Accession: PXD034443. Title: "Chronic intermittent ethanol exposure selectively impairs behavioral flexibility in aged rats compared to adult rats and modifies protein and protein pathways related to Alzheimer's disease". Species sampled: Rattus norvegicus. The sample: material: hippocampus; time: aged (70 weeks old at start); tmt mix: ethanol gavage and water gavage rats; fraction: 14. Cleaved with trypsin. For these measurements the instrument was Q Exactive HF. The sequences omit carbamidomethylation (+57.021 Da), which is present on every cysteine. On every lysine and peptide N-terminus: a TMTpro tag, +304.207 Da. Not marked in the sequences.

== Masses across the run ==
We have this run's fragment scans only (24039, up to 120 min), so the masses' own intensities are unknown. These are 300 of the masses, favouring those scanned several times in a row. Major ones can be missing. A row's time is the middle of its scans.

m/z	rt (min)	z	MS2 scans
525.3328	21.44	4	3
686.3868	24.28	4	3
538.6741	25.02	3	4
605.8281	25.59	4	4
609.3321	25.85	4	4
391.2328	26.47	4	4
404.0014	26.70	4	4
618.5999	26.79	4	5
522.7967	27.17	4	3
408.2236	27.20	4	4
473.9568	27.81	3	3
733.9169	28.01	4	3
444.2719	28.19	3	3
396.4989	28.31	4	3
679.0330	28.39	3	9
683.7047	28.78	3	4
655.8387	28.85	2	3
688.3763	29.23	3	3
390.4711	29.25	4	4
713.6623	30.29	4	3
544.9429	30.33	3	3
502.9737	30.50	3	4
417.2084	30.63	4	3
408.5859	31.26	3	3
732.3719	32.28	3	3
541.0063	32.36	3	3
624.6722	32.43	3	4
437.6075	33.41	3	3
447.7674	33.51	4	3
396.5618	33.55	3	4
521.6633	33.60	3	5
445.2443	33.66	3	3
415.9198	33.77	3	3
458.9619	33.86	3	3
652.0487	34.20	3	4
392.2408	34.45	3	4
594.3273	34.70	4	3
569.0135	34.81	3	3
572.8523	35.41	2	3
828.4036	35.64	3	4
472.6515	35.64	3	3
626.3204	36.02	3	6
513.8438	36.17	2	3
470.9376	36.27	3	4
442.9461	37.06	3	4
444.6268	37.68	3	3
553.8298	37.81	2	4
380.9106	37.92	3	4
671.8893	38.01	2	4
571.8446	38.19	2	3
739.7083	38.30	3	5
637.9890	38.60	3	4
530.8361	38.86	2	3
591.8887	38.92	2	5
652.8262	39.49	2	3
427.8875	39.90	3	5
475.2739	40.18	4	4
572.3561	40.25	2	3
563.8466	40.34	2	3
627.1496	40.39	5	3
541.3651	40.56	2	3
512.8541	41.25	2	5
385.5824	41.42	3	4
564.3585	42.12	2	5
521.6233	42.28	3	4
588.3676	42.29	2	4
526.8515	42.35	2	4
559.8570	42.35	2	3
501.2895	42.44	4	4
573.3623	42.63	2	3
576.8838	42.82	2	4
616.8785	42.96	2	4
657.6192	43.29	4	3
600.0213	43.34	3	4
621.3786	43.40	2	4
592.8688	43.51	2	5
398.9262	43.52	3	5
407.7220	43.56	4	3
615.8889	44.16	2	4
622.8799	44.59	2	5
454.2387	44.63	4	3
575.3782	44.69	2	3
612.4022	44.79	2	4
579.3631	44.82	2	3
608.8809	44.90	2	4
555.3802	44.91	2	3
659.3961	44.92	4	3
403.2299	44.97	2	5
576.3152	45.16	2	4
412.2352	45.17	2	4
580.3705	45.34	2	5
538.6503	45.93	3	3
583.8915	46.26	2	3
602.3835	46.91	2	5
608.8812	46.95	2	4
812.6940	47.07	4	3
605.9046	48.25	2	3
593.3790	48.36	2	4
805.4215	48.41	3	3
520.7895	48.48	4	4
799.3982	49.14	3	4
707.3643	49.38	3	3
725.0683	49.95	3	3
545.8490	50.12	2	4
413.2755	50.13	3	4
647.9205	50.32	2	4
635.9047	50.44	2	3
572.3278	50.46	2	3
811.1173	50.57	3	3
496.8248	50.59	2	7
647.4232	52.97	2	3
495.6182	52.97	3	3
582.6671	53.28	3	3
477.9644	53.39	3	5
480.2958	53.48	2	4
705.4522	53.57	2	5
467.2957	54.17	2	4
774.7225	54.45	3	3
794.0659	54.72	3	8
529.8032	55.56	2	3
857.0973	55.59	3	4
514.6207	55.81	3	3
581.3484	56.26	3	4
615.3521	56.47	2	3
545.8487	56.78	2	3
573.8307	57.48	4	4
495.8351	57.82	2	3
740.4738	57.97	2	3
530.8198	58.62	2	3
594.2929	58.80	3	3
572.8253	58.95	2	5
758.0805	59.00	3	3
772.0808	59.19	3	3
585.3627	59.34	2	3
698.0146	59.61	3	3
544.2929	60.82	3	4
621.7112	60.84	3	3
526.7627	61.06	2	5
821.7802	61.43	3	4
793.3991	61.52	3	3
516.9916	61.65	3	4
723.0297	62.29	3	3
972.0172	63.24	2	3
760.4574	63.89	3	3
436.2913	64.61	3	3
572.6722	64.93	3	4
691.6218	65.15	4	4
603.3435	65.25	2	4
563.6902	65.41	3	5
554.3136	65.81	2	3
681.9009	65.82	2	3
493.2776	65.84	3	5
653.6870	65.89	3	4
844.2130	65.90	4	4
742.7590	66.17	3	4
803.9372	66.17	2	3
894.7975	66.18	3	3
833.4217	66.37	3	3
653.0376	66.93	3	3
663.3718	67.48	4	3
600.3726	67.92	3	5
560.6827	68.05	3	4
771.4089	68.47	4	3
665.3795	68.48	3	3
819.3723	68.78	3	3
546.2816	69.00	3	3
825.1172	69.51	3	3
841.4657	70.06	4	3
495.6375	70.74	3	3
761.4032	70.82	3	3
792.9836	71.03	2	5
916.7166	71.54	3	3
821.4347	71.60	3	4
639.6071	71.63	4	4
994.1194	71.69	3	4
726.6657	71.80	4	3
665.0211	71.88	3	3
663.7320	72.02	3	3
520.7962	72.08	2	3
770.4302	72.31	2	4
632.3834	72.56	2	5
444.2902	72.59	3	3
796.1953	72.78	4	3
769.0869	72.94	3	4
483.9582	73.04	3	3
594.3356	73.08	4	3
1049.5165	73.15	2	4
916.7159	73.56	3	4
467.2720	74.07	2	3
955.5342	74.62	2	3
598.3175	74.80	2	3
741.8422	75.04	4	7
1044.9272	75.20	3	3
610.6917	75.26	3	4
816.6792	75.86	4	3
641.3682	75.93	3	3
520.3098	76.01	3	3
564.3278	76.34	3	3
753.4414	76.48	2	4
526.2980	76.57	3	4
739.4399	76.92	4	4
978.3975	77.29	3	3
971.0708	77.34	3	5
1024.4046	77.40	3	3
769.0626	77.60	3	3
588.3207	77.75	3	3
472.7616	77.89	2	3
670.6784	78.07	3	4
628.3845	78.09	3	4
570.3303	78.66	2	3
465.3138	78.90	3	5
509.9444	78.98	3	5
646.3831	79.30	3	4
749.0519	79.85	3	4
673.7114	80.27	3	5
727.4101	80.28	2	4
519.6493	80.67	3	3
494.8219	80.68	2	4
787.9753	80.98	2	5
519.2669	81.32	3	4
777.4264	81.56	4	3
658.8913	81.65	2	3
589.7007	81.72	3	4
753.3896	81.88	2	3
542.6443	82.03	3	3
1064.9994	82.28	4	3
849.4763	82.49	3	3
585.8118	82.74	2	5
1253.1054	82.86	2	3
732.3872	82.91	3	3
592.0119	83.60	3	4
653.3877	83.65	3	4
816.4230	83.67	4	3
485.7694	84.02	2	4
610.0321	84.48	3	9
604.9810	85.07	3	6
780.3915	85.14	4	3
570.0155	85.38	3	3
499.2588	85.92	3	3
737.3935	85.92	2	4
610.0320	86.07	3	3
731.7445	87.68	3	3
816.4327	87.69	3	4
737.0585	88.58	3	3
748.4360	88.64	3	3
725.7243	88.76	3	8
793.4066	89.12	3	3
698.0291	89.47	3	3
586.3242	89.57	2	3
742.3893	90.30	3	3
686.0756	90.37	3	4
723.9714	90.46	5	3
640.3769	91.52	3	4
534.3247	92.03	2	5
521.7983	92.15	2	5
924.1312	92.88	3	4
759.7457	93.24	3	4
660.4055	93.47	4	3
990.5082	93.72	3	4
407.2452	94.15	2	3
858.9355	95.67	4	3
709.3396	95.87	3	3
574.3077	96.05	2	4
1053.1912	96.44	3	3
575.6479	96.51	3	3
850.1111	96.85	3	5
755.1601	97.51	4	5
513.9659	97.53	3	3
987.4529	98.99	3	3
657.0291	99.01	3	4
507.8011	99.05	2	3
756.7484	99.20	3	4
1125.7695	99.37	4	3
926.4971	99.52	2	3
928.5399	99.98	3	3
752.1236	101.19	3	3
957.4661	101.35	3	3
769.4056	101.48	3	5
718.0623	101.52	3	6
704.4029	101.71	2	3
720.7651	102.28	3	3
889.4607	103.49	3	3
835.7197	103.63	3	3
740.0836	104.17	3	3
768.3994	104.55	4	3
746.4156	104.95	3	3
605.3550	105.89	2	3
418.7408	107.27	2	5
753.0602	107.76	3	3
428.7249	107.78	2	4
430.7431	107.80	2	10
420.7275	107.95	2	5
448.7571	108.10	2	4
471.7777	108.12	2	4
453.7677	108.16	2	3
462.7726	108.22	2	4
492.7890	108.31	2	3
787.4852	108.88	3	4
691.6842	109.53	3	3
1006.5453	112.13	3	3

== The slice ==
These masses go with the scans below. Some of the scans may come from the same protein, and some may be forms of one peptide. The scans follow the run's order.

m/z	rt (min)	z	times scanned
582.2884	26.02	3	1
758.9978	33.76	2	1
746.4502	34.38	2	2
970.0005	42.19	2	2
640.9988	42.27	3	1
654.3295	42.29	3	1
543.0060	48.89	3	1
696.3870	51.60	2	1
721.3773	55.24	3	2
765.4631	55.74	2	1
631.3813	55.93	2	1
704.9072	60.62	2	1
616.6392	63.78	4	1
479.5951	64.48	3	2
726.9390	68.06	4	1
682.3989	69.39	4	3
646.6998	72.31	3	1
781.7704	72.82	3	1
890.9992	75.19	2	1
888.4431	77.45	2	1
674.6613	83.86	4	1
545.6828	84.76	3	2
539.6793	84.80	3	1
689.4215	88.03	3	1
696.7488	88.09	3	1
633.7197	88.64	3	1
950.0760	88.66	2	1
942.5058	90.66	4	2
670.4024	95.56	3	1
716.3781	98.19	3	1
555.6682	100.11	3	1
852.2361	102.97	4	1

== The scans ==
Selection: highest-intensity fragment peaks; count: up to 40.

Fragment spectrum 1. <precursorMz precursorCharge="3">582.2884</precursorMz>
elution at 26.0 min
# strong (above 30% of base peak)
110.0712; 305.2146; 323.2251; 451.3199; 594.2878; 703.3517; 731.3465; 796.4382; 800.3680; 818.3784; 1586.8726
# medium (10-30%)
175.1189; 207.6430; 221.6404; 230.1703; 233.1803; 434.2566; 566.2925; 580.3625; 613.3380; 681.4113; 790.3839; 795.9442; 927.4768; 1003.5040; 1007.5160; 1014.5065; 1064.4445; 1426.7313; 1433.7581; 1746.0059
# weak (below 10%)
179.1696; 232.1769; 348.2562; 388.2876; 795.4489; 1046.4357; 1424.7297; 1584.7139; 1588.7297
Match: ECHSMDTEK
Match confidence: 0.99
Fragment matches:
immonium H	110.0712
tag ion	305.2146
b(1)	434.2566
y(1)	451.3199
a(2)	566.2925
y(2)	580.3625
b(2)	594.2878
y(3)	681.4113
a(3)	703.3517
b(3)	731.3465
a(4)	790.3839
y(4)	796.4382
b(4)-H2O	800.3680
b(4)	818.3784
y(5)	927.4768
y(6)	1014.5065
b(6)-H2O	1046.4357
b(6)	1064.4445

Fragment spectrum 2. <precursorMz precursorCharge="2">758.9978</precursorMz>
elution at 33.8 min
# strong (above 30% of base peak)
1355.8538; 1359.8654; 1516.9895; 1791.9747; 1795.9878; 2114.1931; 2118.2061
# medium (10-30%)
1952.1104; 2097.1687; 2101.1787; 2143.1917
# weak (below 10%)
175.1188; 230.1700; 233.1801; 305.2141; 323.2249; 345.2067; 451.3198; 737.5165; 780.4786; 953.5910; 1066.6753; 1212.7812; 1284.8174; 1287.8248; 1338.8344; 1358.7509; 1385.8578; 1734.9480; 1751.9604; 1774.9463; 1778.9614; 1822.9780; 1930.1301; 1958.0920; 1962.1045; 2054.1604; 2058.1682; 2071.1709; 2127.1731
Match: no reliable match

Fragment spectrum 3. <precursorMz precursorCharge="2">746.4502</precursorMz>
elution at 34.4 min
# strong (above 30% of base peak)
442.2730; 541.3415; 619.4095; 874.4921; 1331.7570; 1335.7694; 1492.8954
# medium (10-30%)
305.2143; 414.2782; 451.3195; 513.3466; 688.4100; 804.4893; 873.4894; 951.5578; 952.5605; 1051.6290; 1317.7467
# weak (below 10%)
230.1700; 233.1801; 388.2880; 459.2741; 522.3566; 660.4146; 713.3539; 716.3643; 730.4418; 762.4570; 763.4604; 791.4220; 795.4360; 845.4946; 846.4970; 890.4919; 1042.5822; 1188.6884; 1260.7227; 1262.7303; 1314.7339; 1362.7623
Match: HVFGQPAK
Match confidence: 0.99
Fragment matches:
tag ion	305.2143
a(1)	414.2782
b(1)	442.2730
y(1)	451.3195
a(2)	513.3466
y(2)	522.3566
b(2)	541.3415
y(3)	619.4095
a(3)	660.4146
b(3)	688.4100
y(4)-NH3	730.4418
y(5)	804.4893
a(5)	845.4946
b(5)	873.4894
y(6)	951.5578

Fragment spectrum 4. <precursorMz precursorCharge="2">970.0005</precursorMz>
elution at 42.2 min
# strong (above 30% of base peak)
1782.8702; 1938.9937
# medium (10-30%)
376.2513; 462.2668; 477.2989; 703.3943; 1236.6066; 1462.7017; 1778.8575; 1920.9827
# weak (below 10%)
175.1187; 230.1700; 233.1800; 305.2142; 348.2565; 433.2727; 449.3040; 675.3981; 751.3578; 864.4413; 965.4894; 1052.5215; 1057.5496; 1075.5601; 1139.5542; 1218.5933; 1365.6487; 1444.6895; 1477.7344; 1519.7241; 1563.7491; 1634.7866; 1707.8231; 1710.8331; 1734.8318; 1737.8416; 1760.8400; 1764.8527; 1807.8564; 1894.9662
Match: ATPEPSSTLSSDTVSR
Match confidence: 0.99
Fragment matches:
y(1)	175.1187
tag ion	305.2142
a(1)	348.2565
b(1)	376.2513
a(2)	449.3040
y(4)	462.2668
b(2)	477.2989
a(4)	675.3981
b(4)	703.3943
y(7)	751.3578
y(8)	864.4413
y(9)	965.4894
y(10)	1052.5215
b(8)-H2O	1057.5496
b(8)	1075.5601
y(11)	1139.5542
y(12)-H2O	1218.5933
y(12)	1236.6066
y(13)	1365.6487
y(14)-H2O	1444.6895
y(14)	1462.7017
b(12)	1477.7344
y(15)	1563.7491
prec	1938.9937

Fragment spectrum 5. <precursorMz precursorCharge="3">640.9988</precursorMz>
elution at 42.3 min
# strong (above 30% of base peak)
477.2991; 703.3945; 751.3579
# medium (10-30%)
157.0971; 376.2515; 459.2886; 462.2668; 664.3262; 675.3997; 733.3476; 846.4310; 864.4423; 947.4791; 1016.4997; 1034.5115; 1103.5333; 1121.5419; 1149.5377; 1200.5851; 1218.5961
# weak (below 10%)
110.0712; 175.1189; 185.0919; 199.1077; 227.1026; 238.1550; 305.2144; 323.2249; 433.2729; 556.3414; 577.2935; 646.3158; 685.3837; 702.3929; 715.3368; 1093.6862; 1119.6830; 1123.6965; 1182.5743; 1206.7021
Match: ATPEPSST[Dehydrated]LSSDTVSR
Match confidence: 0.35
Lower-ranked matches: ATPEPSSTLS[Dehydrated]SDTVSR - 0.35; ATPEPSSTLSS[Dehydrated]DTVSR - 0.10; another sequence or form - 0.20
Fragment matches for the first candidate:
PS-CO internal	157.0971
y(1)	175.1189
PS internal	185.0919
TP internal	199.1077
PE internal	227.1026
tag ion	305.2144
b(1)	376.2515
b(2)-H2O	459.2886
y(4)	462.2668
b(2)	477.2991
b(3)-H2O	556.3414
y(5)	577.2935
y(6)-H2O	646.3158
y(6)	664.3262
a(4)	675.3997
b(4)-H2O	685.3837
b(4)	703.3945
y(7)-H2O	733.3476
y(7)	751.3579
y(8)-H2O	846.4310
y(8)	864.4423
y(9)	947.4791
y(10)-H2O	1016.4997
y(10)	1034.5115
y(11)-H2O	1103.5333
y(11)	1121.5419
y(12)-H2O	1200.5851
y(12)	1218.5961

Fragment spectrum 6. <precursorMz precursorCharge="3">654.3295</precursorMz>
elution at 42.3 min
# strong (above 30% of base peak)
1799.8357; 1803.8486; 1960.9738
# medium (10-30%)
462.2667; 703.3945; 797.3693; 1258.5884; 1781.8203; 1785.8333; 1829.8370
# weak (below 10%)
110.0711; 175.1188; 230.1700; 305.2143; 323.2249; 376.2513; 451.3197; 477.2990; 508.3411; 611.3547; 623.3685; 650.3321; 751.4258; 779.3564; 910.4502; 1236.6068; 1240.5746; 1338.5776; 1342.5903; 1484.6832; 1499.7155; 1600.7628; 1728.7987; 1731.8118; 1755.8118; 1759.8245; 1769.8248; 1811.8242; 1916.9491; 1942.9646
Match: ATPEPSSTLSSDTVSR plus a sodium ion in place of a proton (+21.982 Da), site not determined
Match confidence: 0.40
Lower-ranked matches: another sequence or form - 0.60
Fragment matches:
y(1)	175.1188
tag ion	305.2143
b(1)	376.2513
y(4)	462.2667
b(2)	477.2990
y(12)	1236.6068
y(14)	1484.6832
b(12)	1499.7155
b(13)	1600.7628
prec	1960.9738

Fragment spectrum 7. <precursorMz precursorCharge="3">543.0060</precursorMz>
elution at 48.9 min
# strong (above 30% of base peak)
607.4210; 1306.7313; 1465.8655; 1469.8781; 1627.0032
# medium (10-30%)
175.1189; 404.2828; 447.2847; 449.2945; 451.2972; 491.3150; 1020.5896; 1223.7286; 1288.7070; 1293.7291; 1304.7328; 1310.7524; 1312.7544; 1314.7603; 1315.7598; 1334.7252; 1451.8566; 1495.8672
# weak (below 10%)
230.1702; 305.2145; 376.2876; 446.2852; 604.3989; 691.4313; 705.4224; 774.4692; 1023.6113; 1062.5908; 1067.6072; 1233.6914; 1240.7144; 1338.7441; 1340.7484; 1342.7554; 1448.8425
Match: VSISTLN[Deamidated]KR
Match confidence: 0.99
Fragment matches:
y(1)	175.1189
tag ion	305.2145
a(1)	376.2876
b(1)	404.2828
b(2)	491.3150
b(3)	604.3989
y(2)	607.4210
b(4)	691.4313
y(3)-NH3	705.4224
b(5)-H2O	774.4692
b(7)	1020.5896
y(6)	1023.6113
y(8)	1223.7286
prec	1627.0032

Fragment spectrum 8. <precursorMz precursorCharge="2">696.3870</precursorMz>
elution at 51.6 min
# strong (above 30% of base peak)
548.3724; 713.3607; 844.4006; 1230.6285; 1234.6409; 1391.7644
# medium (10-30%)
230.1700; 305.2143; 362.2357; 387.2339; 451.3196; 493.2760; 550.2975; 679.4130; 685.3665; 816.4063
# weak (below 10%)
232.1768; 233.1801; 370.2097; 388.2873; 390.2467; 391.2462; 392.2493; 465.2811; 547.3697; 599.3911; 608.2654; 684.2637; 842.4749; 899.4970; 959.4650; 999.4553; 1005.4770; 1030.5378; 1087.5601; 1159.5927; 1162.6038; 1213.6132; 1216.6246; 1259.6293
Match: GMGYMPK
Match confidence: 0.99
Fragment matches:
tag ion	305.2143
b(1)	362.2357
y(1)	451.3196
a(2)	465.2811
b(2)	493.2760
y(2)	548.3724
b(3)	550.2975
y(3)	679.4130
a(4)	685.3665
b(4)	713.3607
a(5)	816.4063
y(4)	842.4749
b(5)	844.4006
y(5)	899.4970
y(6)	1030.5378
prec	1391.7644

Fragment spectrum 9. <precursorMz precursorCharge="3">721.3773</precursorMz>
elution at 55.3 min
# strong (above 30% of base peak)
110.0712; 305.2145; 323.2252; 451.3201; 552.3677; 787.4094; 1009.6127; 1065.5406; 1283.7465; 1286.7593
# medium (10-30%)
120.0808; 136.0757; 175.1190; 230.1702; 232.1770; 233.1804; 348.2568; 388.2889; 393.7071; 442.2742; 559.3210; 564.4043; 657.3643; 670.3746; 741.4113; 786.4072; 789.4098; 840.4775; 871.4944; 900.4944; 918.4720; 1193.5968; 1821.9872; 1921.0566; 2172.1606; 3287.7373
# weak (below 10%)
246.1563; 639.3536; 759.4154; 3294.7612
Match: HSQEIAQFQTELAEAR
Match confidence: 0.90
Fragment matches:
immonium H	110.0712
immonium F	120.0808
y(1)	175.1190
y(2)	246.1563
tag ion	305.2145
b(4)^2+	393.7071
b(1)	442.2742
y(5)	559.3210
b(3)-H2O	639.3536
b(3)	657.3643
b(4)	786.4072
y(7)	789.4098

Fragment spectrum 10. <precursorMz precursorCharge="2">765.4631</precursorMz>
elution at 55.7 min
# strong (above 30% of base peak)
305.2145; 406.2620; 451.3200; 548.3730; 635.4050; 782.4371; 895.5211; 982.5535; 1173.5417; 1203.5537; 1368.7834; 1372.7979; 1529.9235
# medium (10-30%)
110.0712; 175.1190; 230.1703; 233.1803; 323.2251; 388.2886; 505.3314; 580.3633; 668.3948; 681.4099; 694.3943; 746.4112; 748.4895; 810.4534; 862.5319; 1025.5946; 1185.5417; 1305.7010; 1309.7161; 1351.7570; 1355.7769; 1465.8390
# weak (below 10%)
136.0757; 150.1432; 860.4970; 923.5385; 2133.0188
Match: TVYNLSPK
Match confidence: 0.99
Fragment matches:
immonium Y	136.0757
tag ion	305.2145
b(1)	406.2620
y(1)	451.3200
b(2)	505.3314
y(2)	548.3730
y(3)	635.4050
b(3)	668.3948
y(4)	748.4895
b(4)	782.4371
y(5)	862.5319
b(5)	895.5211
b(6)	982.5535
y(6)	1025.5946
prec	1529.9235

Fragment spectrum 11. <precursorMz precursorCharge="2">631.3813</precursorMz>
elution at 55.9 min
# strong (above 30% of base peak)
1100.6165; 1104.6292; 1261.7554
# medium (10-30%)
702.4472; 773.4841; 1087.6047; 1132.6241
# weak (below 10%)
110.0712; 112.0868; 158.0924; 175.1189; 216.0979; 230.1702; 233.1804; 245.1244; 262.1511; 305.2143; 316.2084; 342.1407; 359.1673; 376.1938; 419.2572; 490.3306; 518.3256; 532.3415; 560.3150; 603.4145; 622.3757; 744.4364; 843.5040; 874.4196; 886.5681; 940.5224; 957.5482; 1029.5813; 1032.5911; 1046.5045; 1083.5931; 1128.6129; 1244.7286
Match: NVIAALNSR
Match confidence: 0.99
Fragment matches:
immonium R-NH3	112.0868
y(1)-NH3	158.0924
y(1)	175.1189
y(2)-NH3	245.1244
y(2)	262.1511
tag ion	305.2143
y(3)-NH3	359.1673
y(3)	376.1938
b(1)	419.2572
a(2)	490.3306
b(2)	518.3256
y(5)	560.3150
a(3)	603.4145
prec-H2O^2+	622.3757
b(4)	702.4472
y(7)	744.4364
b(5)	773.4841
y(8)	843.5040
b(6)	886.5681
prec	1261.7554

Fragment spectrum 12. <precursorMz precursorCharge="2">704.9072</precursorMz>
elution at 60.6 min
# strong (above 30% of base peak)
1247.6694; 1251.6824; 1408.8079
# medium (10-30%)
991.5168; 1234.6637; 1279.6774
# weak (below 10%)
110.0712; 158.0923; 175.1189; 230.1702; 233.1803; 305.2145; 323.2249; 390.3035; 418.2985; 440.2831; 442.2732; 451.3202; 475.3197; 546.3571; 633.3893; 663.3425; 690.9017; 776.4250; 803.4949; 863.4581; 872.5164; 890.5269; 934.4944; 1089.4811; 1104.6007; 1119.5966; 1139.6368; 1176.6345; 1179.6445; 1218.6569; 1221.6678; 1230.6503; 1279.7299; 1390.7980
Match: LGASLGSLSSGR
Match confidence: 0.90
Fragment matches:
y(1)-NH3	158.0923
y(1)	175.1189
tag ion	305.2145
a(1)	390.3035
b(1)	418.2985
b(2)	475.3197
b(3)	546.3571
b(4)	633.3893
y(7)	663.3425
y(8)	776.4250
b(6)	803.4949
y(9)	863.4581
b(7)-H2O	872.5164
b(7)	890.5269
y(10)	934.4944
y(11)	991.5168
prec	1408.8079

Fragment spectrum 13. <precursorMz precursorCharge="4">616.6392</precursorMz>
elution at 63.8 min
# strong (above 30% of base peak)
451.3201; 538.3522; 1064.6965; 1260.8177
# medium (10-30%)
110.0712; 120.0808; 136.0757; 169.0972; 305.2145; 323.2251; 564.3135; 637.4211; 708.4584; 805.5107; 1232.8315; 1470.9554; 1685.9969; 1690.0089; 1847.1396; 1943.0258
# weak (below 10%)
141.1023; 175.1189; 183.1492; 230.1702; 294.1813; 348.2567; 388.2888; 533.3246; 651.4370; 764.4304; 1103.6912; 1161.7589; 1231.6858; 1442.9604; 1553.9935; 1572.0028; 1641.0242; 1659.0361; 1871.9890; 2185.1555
Match: EVVKPVPITSPAVSK
Match confidence: 0.99
Fragment matches:
PA-CO internal	141.1023
PA internal	169.0972
PVP internal	294.1813
tag ion	305.2145
y(1)	451.3201
b(2)	533.3246
y(2)	538.3522
y(3)	637.4211
y(4)	708.4584
y(5)	805.5107
b(4)	1064.6965
b(5)	1161.7589
b(6)	1260.8177
a(8)	1442.9604
b(8)	1470.9554
b(9)-H2O	1553.9935
b(9)	1572.0028
b(10)-H2O	1641.0242
b(10)	1659.0361

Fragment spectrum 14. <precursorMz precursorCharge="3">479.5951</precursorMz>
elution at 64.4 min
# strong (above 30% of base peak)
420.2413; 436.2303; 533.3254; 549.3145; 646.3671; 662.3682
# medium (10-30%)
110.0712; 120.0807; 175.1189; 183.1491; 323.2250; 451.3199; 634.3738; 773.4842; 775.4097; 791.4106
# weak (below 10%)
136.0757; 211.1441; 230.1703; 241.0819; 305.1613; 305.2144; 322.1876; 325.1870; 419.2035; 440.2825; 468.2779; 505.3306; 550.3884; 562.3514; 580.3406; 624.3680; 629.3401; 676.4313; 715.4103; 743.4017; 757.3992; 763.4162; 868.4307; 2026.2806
Match: DLEEPINFR
Match confidence: 0.99
Fragment matches:
immonium F	120.0807
y(1)	175.1189
PI-CO internal	183.1491
PI internal	211.1441
y(2)-NH3	305.1613
tag ion	305.2144
y(2)	322.1876
PIN internal	325.1870
y(3)-NH3	419.2035
b(1)	420.2413
y(3)	436.2303
a(2)	505.3306
b(2)	533.3254
y(4)	549.3145
y(5)-NH3	629.3401
a(3)	634.3738
y(5)	646.3671
b(3)	662.3682
y(6)-H2O	757.3992
a(4)	763.4162
y(6)	775.4097
b(4)	791.4106

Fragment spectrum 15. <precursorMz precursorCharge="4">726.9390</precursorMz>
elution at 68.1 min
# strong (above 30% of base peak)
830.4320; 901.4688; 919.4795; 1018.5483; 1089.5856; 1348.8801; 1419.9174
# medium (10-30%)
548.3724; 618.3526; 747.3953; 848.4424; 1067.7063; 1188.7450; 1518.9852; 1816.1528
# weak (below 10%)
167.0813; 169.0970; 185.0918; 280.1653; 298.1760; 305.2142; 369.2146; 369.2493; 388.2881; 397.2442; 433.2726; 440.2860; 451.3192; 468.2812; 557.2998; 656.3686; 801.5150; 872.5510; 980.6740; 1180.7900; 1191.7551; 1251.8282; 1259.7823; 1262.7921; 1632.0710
Match: QGQETAVAPSLVAPALSKPK
Match confidence: 0.99
Fragment matches:
PS-H2O internal	167.0813
AP internal	169.0970
PS internal	185.0918
PSL-H2O internal	280.1653
PSL internal	298.1760
tag ion	305.2142
APSL internal	369.2146
PSLV internal	397.2442
b(1)	433.2726
y(1)	451.3192
PSLVA internal	468.2812
y(2)	548.3724
b(3)	618.3526
b(4)	747.3953
PALSK internal	801.5150
b(5)-H2O	830.4320
b(5)	848.4424
b(6)-H2O	901.4688
b(6)	919.4795
y(3)	980.6740
b(7)	1018.5483
y(4)	1067.7063
b(8)	1089.5856
y(5)	1180.7900
y(6)	1251.8282
y(7)	1348.8801
y(8)	1419.9174
y(9)	1518.9852
y(10)	1632.0710
y(12)	1816.1528

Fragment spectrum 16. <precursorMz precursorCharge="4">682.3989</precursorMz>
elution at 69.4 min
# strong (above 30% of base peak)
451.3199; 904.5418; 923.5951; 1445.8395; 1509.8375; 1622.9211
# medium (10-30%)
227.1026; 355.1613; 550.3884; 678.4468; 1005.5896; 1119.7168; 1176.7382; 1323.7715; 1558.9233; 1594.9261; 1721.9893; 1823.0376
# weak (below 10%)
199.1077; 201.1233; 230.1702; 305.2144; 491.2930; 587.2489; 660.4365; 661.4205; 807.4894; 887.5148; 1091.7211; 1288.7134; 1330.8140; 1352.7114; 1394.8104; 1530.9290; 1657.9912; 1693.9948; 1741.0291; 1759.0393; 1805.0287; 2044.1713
Match: WKPVGM[Oxidation]ADLVTPEQVK
Match confidence: 0.99
Fragment matches:
TP internal	199.1077
VT internal	201.1233
PE internal	227.1026
tag ion	305.2144
PEQ internal	355.1613
y(1)	451.3199
b(1)	491.2930
y(2)	550.3884
PVGM[Oxidation]AD internal	587.2489
y(3)-H2O	660.4365
y(3)-NH3	661.4205
y(3)	678.4468
y(4)	807.4894
y(5)-NH3	887.5148
y(5)	904.5418
b(2)	923.5951
y(6)	1005.5896
a(4)	1091.7211
b(4)	1119.7168
b(5)	1176.7382
b(6)	1323.7715
b(7)-CH4SO	1330.8140
b(7)	1394.8104
b(8)-CH4SO	1445.8395
b(8)	1509.8375
b(9)-CH4SO	1558.9233
a(9)	1594.9261
b(9)	1622.9211
b(10)-CH4SO	1657.9912
a(10)	1693.9948
b(10)	1721.9893
b(11)-CH4SO	1759.0393
b(11)-H2O	1805.0287
b(11)	1823.0376

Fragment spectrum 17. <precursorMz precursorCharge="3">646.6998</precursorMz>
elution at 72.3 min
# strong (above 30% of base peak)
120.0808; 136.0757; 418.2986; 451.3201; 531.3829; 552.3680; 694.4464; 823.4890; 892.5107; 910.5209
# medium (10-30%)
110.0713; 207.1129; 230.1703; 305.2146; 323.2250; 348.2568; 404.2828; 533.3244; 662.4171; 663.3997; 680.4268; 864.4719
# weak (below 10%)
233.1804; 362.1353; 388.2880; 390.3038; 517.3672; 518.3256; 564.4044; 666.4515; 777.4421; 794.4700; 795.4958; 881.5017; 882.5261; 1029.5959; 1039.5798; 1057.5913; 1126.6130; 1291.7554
Match: LLYESFSNQTK
Match confidence: 0.99
Fragment matches:
immonium F	120.0808
immonium Y	136.0757
tag ion	305.2146
a(1)	390.3038
b(1)	418.2986
y(1)	451.3201
b(2)	531.3829
y(2)	552.3680
y(3)-H2O	662.4171
y(3)-NH3	663.3997
a(3)	666.4515
y(3)	680.4268
b(3)	694.4464
y(4)-NH3	777.4421
y(4)	794.4700
a(4)	795.4958
b(4)	823.4890
y(5)-NH3	864.4719
y(5)	881.5017
a(5)	882.5261
b(5)-H2O	892.5107
b(5)	910.5209
a(6)	1029.5959
b(6)-H2O	1039.5798
b(6)	1057.5913
b(7)-H2O	1126.6130

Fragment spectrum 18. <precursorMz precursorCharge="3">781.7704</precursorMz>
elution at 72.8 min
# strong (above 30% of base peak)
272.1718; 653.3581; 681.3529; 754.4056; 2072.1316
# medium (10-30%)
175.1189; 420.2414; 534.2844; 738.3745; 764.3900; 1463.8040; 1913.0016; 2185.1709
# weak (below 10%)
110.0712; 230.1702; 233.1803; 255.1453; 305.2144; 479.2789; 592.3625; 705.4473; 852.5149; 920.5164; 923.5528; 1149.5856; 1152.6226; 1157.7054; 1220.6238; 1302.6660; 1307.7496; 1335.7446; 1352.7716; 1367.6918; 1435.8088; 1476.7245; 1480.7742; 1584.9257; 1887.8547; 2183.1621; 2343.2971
Match: SSIIFAGGDKWSVDPR
Match confidence: 0.99
Fragment matches:
y(1)	175.1189
y(2)-NH3	255.1453
y(2)	272.1718
tag ion	305.2144
b(2)	479.2789
b(3)	592.3625
b(4)	705.4473
b(5)	852.5149
b(12)-H2O^2+	920.5164
b(6)	923.5528
b(9)	1152.6226
b(10)	1584.9257
b(14)	2072.1316
prec	2343.2971

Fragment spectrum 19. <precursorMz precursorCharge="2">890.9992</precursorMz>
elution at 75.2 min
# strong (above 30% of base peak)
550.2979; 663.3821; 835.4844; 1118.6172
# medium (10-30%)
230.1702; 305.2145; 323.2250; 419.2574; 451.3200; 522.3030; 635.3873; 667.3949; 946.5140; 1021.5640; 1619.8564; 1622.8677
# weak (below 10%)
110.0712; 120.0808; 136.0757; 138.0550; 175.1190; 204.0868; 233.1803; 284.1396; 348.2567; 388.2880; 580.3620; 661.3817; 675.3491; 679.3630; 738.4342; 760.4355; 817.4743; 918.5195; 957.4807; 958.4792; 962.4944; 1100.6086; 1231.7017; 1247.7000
Match: NMIPWPASEK
Match confidence: 0.99
Fragment matches:
PW internal	284.1396
tag ion	305.2145
b(1)	419.2574
y(1)	451.3200
a(2)	522.3030
b(2)	550.2979
y(2)	580.3620
a(3)	635.3873
b(3)	663.3821
y(3)	667.3949
y(4)	738.4342
b(4)	760.4355
y(5)-H2O	817.4743
y(5)	835.4844
a(5)	918.5195
b(5)	946.5140
y(6)	1021.5640
y(7)-H2O	1100.6086
y(7)	1118.6172
y(8)	1231.7017

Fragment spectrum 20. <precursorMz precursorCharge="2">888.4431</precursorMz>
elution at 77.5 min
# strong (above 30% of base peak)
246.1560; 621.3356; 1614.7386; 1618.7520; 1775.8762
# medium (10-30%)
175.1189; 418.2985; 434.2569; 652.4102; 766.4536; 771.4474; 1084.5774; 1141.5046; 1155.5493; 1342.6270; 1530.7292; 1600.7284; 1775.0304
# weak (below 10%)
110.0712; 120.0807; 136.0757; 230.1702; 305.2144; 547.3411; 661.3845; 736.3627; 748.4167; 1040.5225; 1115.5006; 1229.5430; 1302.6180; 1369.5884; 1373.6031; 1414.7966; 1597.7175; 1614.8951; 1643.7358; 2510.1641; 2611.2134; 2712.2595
Match: ELNSYEDFLDAR
Match confidence: 0.99
Fragment matches:
immonium F	120.0807
immonium Y	136.0757
y(1)	175.1189
y(2)	246.1560
tag ion	305.2144
b(1)	434.2569
b(2)	547.3411
y(5)	621.3356
b(3)	661.3845
y(6)	736.3627
b(4)	748.4167
b(6)	1040.5225
y(9)	1115.5006
b(7)	1155.5493
y(10)	1229.5430
b(8)	1302.6180
y(11)	1342.6270
b(10)	1530.7292
prec	1775.8762

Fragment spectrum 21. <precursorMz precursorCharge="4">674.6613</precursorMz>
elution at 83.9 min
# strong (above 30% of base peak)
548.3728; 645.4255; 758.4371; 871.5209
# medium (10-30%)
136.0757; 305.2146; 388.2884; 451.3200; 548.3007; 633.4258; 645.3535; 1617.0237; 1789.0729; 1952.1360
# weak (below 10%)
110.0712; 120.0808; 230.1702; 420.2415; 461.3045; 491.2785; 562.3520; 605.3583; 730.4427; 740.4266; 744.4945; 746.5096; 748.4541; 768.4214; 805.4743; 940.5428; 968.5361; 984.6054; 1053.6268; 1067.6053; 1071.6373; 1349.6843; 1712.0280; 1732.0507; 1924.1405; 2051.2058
Match: DAGPLLISLKDGYVPPK
Match confidence: 0.99
Fragment matches:
immonium Y	136.0757
tag ion	305.2146
b(1)	420.2415
y(1)	451.3200
b(2)	491.2785
b(3)	548.3007
y(2)	548.3728
KDG internal	605.3583
SLK internal	633.4258
b(4)	645.3535
y(3)	645.4255
a(5)	730.4427
b(5)-H2O	740.4266
y(4)	744.4945
ISLK internal	746.5096
SLKD internal	748.4541
b(5)	758.4371
KDGY internal	768.4214
b(6)	871.5209
b(7)	984.6054
b(8)-H2O	1053.6268
b(8)	1071.6373
b(10)	1617.0237
y(10)	1712.0280
b(11)	1732.0507
b(12)	1789.0729
a(13)	1924.1405
b(13)	1952.1360
b(14)	2051.2058

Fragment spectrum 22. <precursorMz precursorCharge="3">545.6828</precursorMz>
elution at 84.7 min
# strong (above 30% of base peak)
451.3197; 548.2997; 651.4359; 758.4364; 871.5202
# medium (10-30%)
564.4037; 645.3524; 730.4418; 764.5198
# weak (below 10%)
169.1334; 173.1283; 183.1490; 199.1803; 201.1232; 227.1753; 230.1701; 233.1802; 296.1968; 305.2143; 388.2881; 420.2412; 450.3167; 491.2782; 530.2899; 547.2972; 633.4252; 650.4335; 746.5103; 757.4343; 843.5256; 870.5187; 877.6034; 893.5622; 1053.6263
Against scan 21, the neutral mass is about 1060.59 Da lighter. Shared peaks include that scan's b(1), b(2), b(3), b(4), b(5), b(6) and y(1). Moved by the same mass: scan 21's y(10) to 651.4359 (y(3) here).
Match: DAGPLLISLK
Match confidence: 0.99
Fragment matches:
IS-CO internal	173.1283
LL-CO internal	199.1803
IS internal	201.1232
LL internal	227.1753
tag ion	305.2143
b(1)	420.2412
y(1)	451.3197
b(2)	491.2782
b(3)-H2O	530.2899
b(3)	548.2997
y(2)	564.4037
y(3)-H2O	633.4252
b(4)	645.3524
y(3)	651.4359
a(5)	730.4418
y(4)-H2O	746.5103
b(5)	758.4364
y(4)	764.5198
a(6)	843.5256
b(6)	871.5202
y(5)	877.6034
b(8)-H2O	1053.6263

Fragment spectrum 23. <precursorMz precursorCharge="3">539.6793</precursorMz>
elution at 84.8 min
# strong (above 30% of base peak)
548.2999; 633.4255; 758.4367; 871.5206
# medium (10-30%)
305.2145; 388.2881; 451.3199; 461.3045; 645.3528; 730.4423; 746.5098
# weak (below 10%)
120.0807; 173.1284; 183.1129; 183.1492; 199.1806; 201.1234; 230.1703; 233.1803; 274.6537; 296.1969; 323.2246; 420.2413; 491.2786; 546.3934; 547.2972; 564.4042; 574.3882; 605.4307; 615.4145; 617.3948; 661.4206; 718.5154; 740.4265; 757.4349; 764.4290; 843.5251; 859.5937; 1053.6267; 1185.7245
Against scan 22, the neutral mass is about 18.01 Da lighter. Recurring here: that scan's b(1), b(2), b(3), b(4), b(5), b(6), y(1) and y(2). Moved by the same mass: that scan's y(3) to 633.4255, y(4) to 746.5098, y(5) to 859.5937.
Match: DAGPLLIS[Dehydrated]LK
Match confidence: 0.90
Fragment matches:
IS[Dehydrated] internal	183.1129
LIS[Dehydrated] internal	296.1969
tag ion	305.2145
b(1)	420.2413
y(1)	451.3199
b(2)	491.2786
y(2)-H2O	546.3934
b(3)	548.2999
y(2)	564.4042
y(3)-H2O	615.4145
y(3)	633.4255
b(4)	645.3528
a(5)	730.4423
b(5)-H2O	740.4265
y(4)	746.5098
b(5)	758.4367
a(6)	843.5251
y(5)	859.5937
b(6)	871.5206
b(8)	1053.6267

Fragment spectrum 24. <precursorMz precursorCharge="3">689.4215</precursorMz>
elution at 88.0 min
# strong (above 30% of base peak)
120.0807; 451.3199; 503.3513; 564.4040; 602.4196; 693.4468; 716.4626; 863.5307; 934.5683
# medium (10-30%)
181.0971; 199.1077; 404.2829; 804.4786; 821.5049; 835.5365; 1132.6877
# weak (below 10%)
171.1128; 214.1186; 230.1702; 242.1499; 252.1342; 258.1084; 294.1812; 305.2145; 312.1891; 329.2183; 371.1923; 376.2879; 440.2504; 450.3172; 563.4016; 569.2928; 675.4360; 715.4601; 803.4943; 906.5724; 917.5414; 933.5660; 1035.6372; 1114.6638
Match: VVVNFAPTIQEIK
Match confidence: 0.99
Fragment matches:
immonium F	120.0807
PT-CO internal	171.1128
PT-H2O internal	181.0971
PT internal	199.1077
VN internal	214.1186
IQ internal	242.1499
QE internal	258.1084
PTI-H2O internal	294.1812
tag ion	305.2145
PTI internal	312.1891
IQE internal	371.1923
a(1)	376.2879
b(1)	404.2829
PTIQ internal	440.2504
y(1)	451.3199
b(2)	503.3513
y(2)	564.4040
PTIQE internal	569.2928
b(3)	602.4196
y(3)-H2O	675.4360
y(3)	693.4468
b(4)	716.4626
y(4)-H2O	803.4943
y(4)-NH3	804.4786
y(4)	821.5049
a(5)	835.5365
b(5)	863.5307
a(6)	906.5724
b(6)-NH3	917.5414
b(6)	934.5683
y(6)	1035.6372
b(8)-H2O	1114.6638

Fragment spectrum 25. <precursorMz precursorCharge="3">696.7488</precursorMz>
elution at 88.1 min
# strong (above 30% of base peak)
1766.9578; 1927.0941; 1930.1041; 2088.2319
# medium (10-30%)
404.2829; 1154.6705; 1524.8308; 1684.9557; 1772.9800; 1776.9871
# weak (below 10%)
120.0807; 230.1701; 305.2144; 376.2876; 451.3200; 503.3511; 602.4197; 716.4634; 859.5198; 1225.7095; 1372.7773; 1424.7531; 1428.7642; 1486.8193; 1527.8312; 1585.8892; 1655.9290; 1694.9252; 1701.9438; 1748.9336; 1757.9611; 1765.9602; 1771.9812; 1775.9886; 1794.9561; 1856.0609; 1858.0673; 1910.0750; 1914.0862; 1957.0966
Relative to scan 24, this peptide measures about 21.98 Da heavier. The peaks in common include scan 24's b(1), b(2), b(3), b(4) and y(1).
Match: VVVNFAPTIQEIK with a sodium ion in place of a proton (+21.982 Da); the site is not settled
Match confidence: 0.90
Fragment matches:
immonium F	120.0807
tag ion	305.2144
a(1)	376.2876
b(1)	404.2829
y(1)	451.3200
b(2)	503.3511
b(3)	602.4197
b(4)	716.4634
y(7)	1154.6705
y(8)	1225.7095
y(9)	1372.7773
y(10)	1486.8193
b(11)	1524.8308
y(11)	1585.8892
y(12)	1684.9557
prec	2088.2319

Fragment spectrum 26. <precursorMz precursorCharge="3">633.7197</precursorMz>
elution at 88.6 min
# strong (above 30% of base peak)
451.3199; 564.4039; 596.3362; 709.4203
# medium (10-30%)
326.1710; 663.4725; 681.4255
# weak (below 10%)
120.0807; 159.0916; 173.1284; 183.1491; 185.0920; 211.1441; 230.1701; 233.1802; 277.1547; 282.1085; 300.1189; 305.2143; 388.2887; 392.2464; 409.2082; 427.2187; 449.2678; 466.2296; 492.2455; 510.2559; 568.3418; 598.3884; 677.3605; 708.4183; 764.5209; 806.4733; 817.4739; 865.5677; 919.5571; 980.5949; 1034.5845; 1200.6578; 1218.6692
Match: SGFIPLDTTVLK
Match confidence: 0.99
Fragment matches:
immonium F	120.0807
IP-CO internal	183.1491
IP internal	211.1441
tag ion	305.2143
PLD internal	326.1710
b(1)	392.2464
PLDT internal	427.2187
b(2)	449.2678
y(1)	451.3199
y(2)	564.4039
a(3)	568.3418
b(3)	596.3362
y(3)	663.4725
a(4)	681.4255
b(4)	709.4203
y(4)	764.5209
b(5)	806.4733
y(5)	865.5677
b(6)	919.5571
y(6)	980.5949
b(7)	1034.5845
b(9)-H2O	1218.6692

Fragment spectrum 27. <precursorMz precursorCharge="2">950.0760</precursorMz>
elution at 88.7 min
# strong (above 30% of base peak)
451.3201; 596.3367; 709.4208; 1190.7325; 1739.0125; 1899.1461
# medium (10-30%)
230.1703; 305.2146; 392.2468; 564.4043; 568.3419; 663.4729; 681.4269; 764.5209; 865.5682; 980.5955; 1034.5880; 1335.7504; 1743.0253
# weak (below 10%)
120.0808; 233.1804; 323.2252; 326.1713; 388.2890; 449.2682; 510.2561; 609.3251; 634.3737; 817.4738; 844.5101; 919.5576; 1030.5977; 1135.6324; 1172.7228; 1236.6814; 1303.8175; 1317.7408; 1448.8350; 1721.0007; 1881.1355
Same neutral mass as scan 26, in a different charge state and at about the same time. The peaks in common include that scan's b(6), b(7), y(1), y(2), y(3), y(4), y(5) and y(6).
Match: SGFIPLDTTVLK
Match confidence: 0.99
Fragment matches:
immonium F	120.0808
tag ion	305.2146
PLD internal	326.1713
b(1)	392.2468
b(2)	449.2682
y(1)	451.3201
y(2)	564.4043
a(3)	568.3419
b(3)	596.3367
y(3)	663.4729
a(4)	681.4269
b(4)	709.4208
y(4)	764.5209
y(5)	865.5682
b(6)	919.5576
y(6)	980.5955
b(7)	1034.5880
b(8)	1135.6324
y(8)-H2O	1172.7228
y(8)	1190.7325
b(9)	1236.6814
y(9)	1303.8175
b(10)-H2O	1317.7408
b(10)	1335.7504
b(11)	1448.8350
prec	1899.1461

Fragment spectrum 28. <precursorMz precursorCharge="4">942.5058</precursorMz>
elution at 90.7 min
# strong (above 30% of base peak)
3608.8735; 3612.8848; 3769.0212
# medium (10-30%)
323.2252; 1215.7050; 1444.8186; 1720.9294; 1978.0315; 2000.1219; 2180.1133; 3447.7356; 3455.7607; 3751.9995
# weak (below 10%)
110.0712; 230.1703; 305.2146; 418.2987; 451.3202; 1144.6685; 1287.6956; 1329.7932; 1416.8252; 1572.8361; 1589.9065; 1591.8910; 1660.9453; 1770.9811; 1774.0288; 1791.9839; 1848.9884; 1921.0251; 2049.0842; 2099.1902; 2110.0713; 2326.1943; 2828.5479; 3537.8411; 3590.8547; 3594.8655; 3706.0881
Match: no confident match

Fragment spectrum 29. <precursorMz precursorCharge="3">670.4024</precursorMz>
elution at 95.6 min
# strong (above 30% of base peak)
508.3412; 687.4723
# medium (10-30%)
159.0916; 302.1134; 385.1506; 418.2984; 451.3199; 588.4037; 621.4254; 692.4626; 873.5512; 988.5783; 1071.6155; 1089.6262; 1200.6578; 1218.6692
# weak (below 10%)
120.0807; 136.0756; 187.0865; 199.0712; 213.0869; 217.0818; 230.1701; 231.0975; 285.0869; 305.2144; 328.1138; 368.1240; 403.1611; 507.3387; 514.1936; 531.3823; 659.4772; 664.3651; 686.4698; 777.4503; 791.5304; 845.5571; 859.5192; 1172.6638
Match: ILGVWDTEVALGK
Match confidence: 0.99
Fragment matches:
immonium W	159.0916
DT-H2O internal	199.0712
TE-H2O internal	213.0869
DT internal	217.0818
TE internal	231.0975
WD internal	302.1134
tag ion	305.2144
WDT-H2O internal	385.1506
WDT internal	403.1611
b(1)	418.2984
y(1)	451.3199
y(2)	508.3412
b(2)	531.3823
b(3)	588.4037
y(3)	621.4254
a(4)	659.4772
b(4)	687.4723
y(4)	692.4626
y(5)	791.5304
a(5)	845.5571
b(5)	873.5512
b(6)	988.5783
b(7)-H2O	1071.6155
b(7)	1089.6262
b(8)-H2O	1200.6578
b(8)	1218.6692

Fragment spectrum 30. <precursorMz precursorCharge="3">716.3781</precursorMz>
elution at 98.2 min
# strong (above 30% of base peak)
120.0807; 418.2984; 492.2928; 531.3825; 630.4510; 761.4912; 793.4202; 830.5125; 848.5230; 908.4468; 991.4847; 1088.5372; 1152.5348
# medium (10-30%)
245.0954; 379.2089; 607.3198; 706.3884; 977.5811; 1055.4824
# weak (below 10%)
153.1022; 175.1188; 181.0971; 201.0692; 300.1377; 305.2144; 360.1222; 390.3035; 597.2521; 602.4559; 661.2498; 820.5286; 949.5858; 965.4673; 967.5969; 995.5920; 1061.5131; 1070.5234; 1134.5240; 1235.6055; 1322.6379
Match: IIVMSFPM[Oxidation]DSVDIGFR
Match confidence: 0.99
Fragment matches:
immonium F	120.0807
y(1)	175.1188
PM[Oxidation] internal	245.0954
tag ion	305.2144
PM[Oxidation]D internal	360.1222
y(3)	379.2089
a(1)	390.3035
b(1)	418.2984
y(4)	492.2928
b(2)	531.3825
a(3)	602.4559
y(5)	607.3198
b(3)	630.4510
PM[Oxidation]DSVD internal	661.2498
y(6)	706.3884
b(4)	761.4912
y(7)	793.4202
a(5)	820.5286
b(5)-H2O	830.5125
b(5)	848.5230
y(8)	908.4468
a(6)	967.5969
b(6)-H2O	977.5811
y(9)-CH4SO	991.4847
b(6)	995.5920
y(9)	1055.4824
y(10)-CH4SO	1088.5372
y(10)-H2O	1134.5240
y(10)	1152.5348
y(11)-CH4SO	1235.6055
y(12)-CH4SO	1322.6379

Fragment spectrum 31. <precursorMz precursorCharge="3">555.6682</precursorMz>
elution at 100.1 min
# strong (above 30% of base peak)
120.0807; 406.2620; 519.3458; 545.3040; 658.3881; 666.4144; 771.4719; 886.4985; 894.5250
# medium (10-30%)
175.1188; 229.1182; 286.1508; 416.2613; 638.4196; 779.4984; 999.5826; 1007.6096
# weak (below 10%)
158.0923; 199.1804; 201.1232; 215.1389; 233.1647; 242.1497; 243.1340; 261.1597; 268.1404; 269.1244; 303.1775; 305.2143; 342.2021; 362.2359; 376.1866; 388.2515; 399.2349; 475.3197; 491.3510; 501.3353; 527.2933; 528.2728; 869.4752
Match: TIFLDLIELQR
Match confidence: 0.99
Fragment matches:
immonium F	120.0807
y(1)-NH3	158.0923
y(1)	175.1188
LD-CO internal	201.1232
IE-CO internal	215.1389
LD internal	229.1182
IF-CO internal	233.1647
LQ internal	242.1497
IE internal	243.1340
IF internal	261.1597
y(2)-NH3	286.1508
y(2)	303.1775
tag ion	305.2143
LDL internal	342.2021
FLD internal	376.1866
y(3)-NH3	399.2349
b(1)	406.2620
y(3)	416.2613
a(2)	491.3510
b(2)-H2O	501.3353
b(2)	519.3458
y(4)-H2O	527.2933
y(4)-NH3	528.2728
y(4)	545.3040
a(3)	638.4196
y(5)	658.3881
b(3)	666.4144
y(6)	771.4719
b(4)	779.4984
y(7)-NH3	869.4752
y(7)	886.4985
b(5)	894.5250
y(8)	999.5826
b(6)	1007.6096

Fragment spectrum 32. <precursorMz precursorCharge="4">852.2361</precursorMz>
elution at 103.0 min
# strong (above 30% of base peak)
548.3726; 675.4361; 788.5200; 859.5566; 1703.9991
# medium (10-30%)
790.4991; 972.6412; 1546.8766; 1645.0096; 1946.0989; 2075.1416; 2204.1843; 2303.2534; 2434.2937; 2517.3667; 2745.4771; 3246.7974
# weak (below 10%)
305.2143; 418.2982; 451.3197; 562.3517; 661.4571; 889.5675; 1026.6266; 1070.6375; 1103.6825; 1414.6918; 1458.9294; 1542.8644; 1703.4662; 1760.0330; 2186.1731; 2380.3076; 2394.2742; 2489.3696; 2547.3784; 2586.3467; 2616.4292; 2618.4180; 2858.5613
Match: LGSLIALMVEEGEDWKHVEIPK
Match confidence: 0.99
Fragment matches:
tag ion	305.2143
b(1)	418.2982
y(1)	451.3197
y(2)	548.3726
b(3)	562.3517
y(3)	661.4571
b(4)	675.4361
b(5)	788.5200
y(4)	790.4991
b(6)	859.5566
y(5)	889.5675
b(7)	972.6412
y(6)	1026.6266
b(8)	1103.6825
y(7)	1458.9294
y(8)	1645.0096
prec^2+	1703.4662
y(9)	1760.0330
y(11)	1946.0989
y(12)	2075.1416
y(13)-H2O	2186.1731
y(13)	2204.1843
y(14)	2303.2534
b(16)	2380.3076
y(15)	2434.2937
a(17)	2489.3696
b(17)	2517.3667
y(16)	2547.3784
b(18)	2616.4292
y(17)	2618.4180
b(19)	2745.4771
b(20)	2858.5613

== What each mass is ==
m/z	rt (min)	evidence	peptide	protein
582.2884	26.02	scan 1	ECHSMDTEK	Vps13d
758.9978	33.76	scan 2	no label	-
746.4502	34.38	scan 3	HVFGQPAK	Coro1a
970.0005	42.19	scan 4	ATPEPSSTLSSDTVSR	Coro1a
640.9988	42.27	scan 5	ATPEPSST[Dehydrated]LSSDTVSR (site uncertain)	Coro1a
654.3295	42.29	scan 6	ATPEPSSTLSSDTVSR and a sodium ion in place of a proton (+21.982 Da), position not fixed by the fragments (only a guess)	Coro1a, if the peptide is right
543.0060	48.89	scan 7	VSISTLN[Deamidated]KR	Negr1
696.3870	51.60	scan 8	GMGYMPK	Coro1a
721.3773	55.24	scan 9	HSQEIAQFQTELAEAR	Golga3
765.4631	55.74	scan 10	TVYNLSPK	Dnajc6
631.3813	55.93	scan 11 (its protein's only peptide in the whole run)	NVIAALNSR	Emc1 (rests on one peptide)
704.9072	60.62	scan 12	LGASLGSLSSGR	Acox3
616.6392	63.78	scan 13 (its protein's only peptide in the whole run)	EVVKPVPITSPAVSK	Pdlim5 (rests on one peptide)
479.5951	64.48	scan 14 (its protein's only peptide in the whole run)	DLEEPINFR	Il1rap (rests on one peptide)
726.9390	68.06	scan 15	QGQETAVAPSLVAPALSKPK	Mapre1
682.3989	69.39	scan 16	WKPVGM[Oxidation]ADLVTPEQVK	Dnajc6
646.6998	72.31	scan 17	LLYESFSNQTK	Vps13d
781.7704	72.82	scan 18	SSIIFAGGDKWSVDPR	Negr1
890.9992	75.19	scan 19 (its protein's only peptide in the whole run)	NMIPWPASEK	Sema4a (rests on one peptide)
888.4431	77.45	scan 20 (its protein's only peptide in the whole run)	ELNSYEDFLDAR	Lnpep (rests on one peptide)
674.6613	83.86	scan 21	DAGPLLISLKDGYVPPK	Coro1a
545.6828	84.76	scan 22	DAGPLLISLK	Coro1a
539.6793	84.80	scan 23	DAGPLLIS[Dehydrated]LK	Coro1a
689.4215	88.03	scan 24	VVVNFAPTIQEIK	Negr1
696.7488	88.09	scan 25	VVVNFAPTIQEIK and a sodium ion in place of a proton (+21.982 Da), position not fixed by the fragments	Negr1
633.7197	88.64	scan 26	SGFIPLDTTVLK	Dnajc6
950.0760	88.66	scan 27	SGFIPLDTTVLK	Dnajc6
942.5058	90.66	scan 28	no label	-
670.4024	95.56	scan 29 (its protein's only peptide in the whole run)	ILGVWDTEVALGK	Asprv1 (rests on one peptide)
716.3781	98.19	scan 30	IIVMSFPM[Oxidation]DSVDIGFR	Dnajc6
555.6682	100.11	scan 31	TIFLDLIELQR	Acox3
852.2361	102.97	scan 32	LGSLIALMVEEGEDWKHVEIPK	Pdhx

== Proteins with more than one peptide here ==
- Scans 1 and 17: 2 peptides of Vacuolar protein sorting 13 homolog D (Vps13d, A0A8I6GHP9). These scans cover residues 2322-2332 and 3132-3140 of its 4390 residues.
- Scans 3, 4, 5, 8, 21, 22 and 23: 5 peptides of Coronin-1A (Coro1a, Q91ZN1). These scans cover residues 13-20, 318-324, 384-400 and 417-432 of its 461 residues. Scan 6 may belong here too.
- Scans 7, 18, 24 and 25: 3 peptides of Neuronal growth regulator 1 (Negr1, Q9Z0J8). These scans cover residues 69-93 and 213-225 of its 348 residues.
- Scans 10, 16, 26, 27 and 30: 4 peptides of Auxilin (Dnajc6, A0A8I6AMT9). These scans cover residues 128-143, 162-169, 382-393 and 906-921 of its 968 residues.
- Scans 12 and 31: 2 peptides of Peroxisomal acyl-coenzyme A oxidase 3 (Acox3, Q63448). These scans cover residues 297-308 and 372-382 of its 700 residues.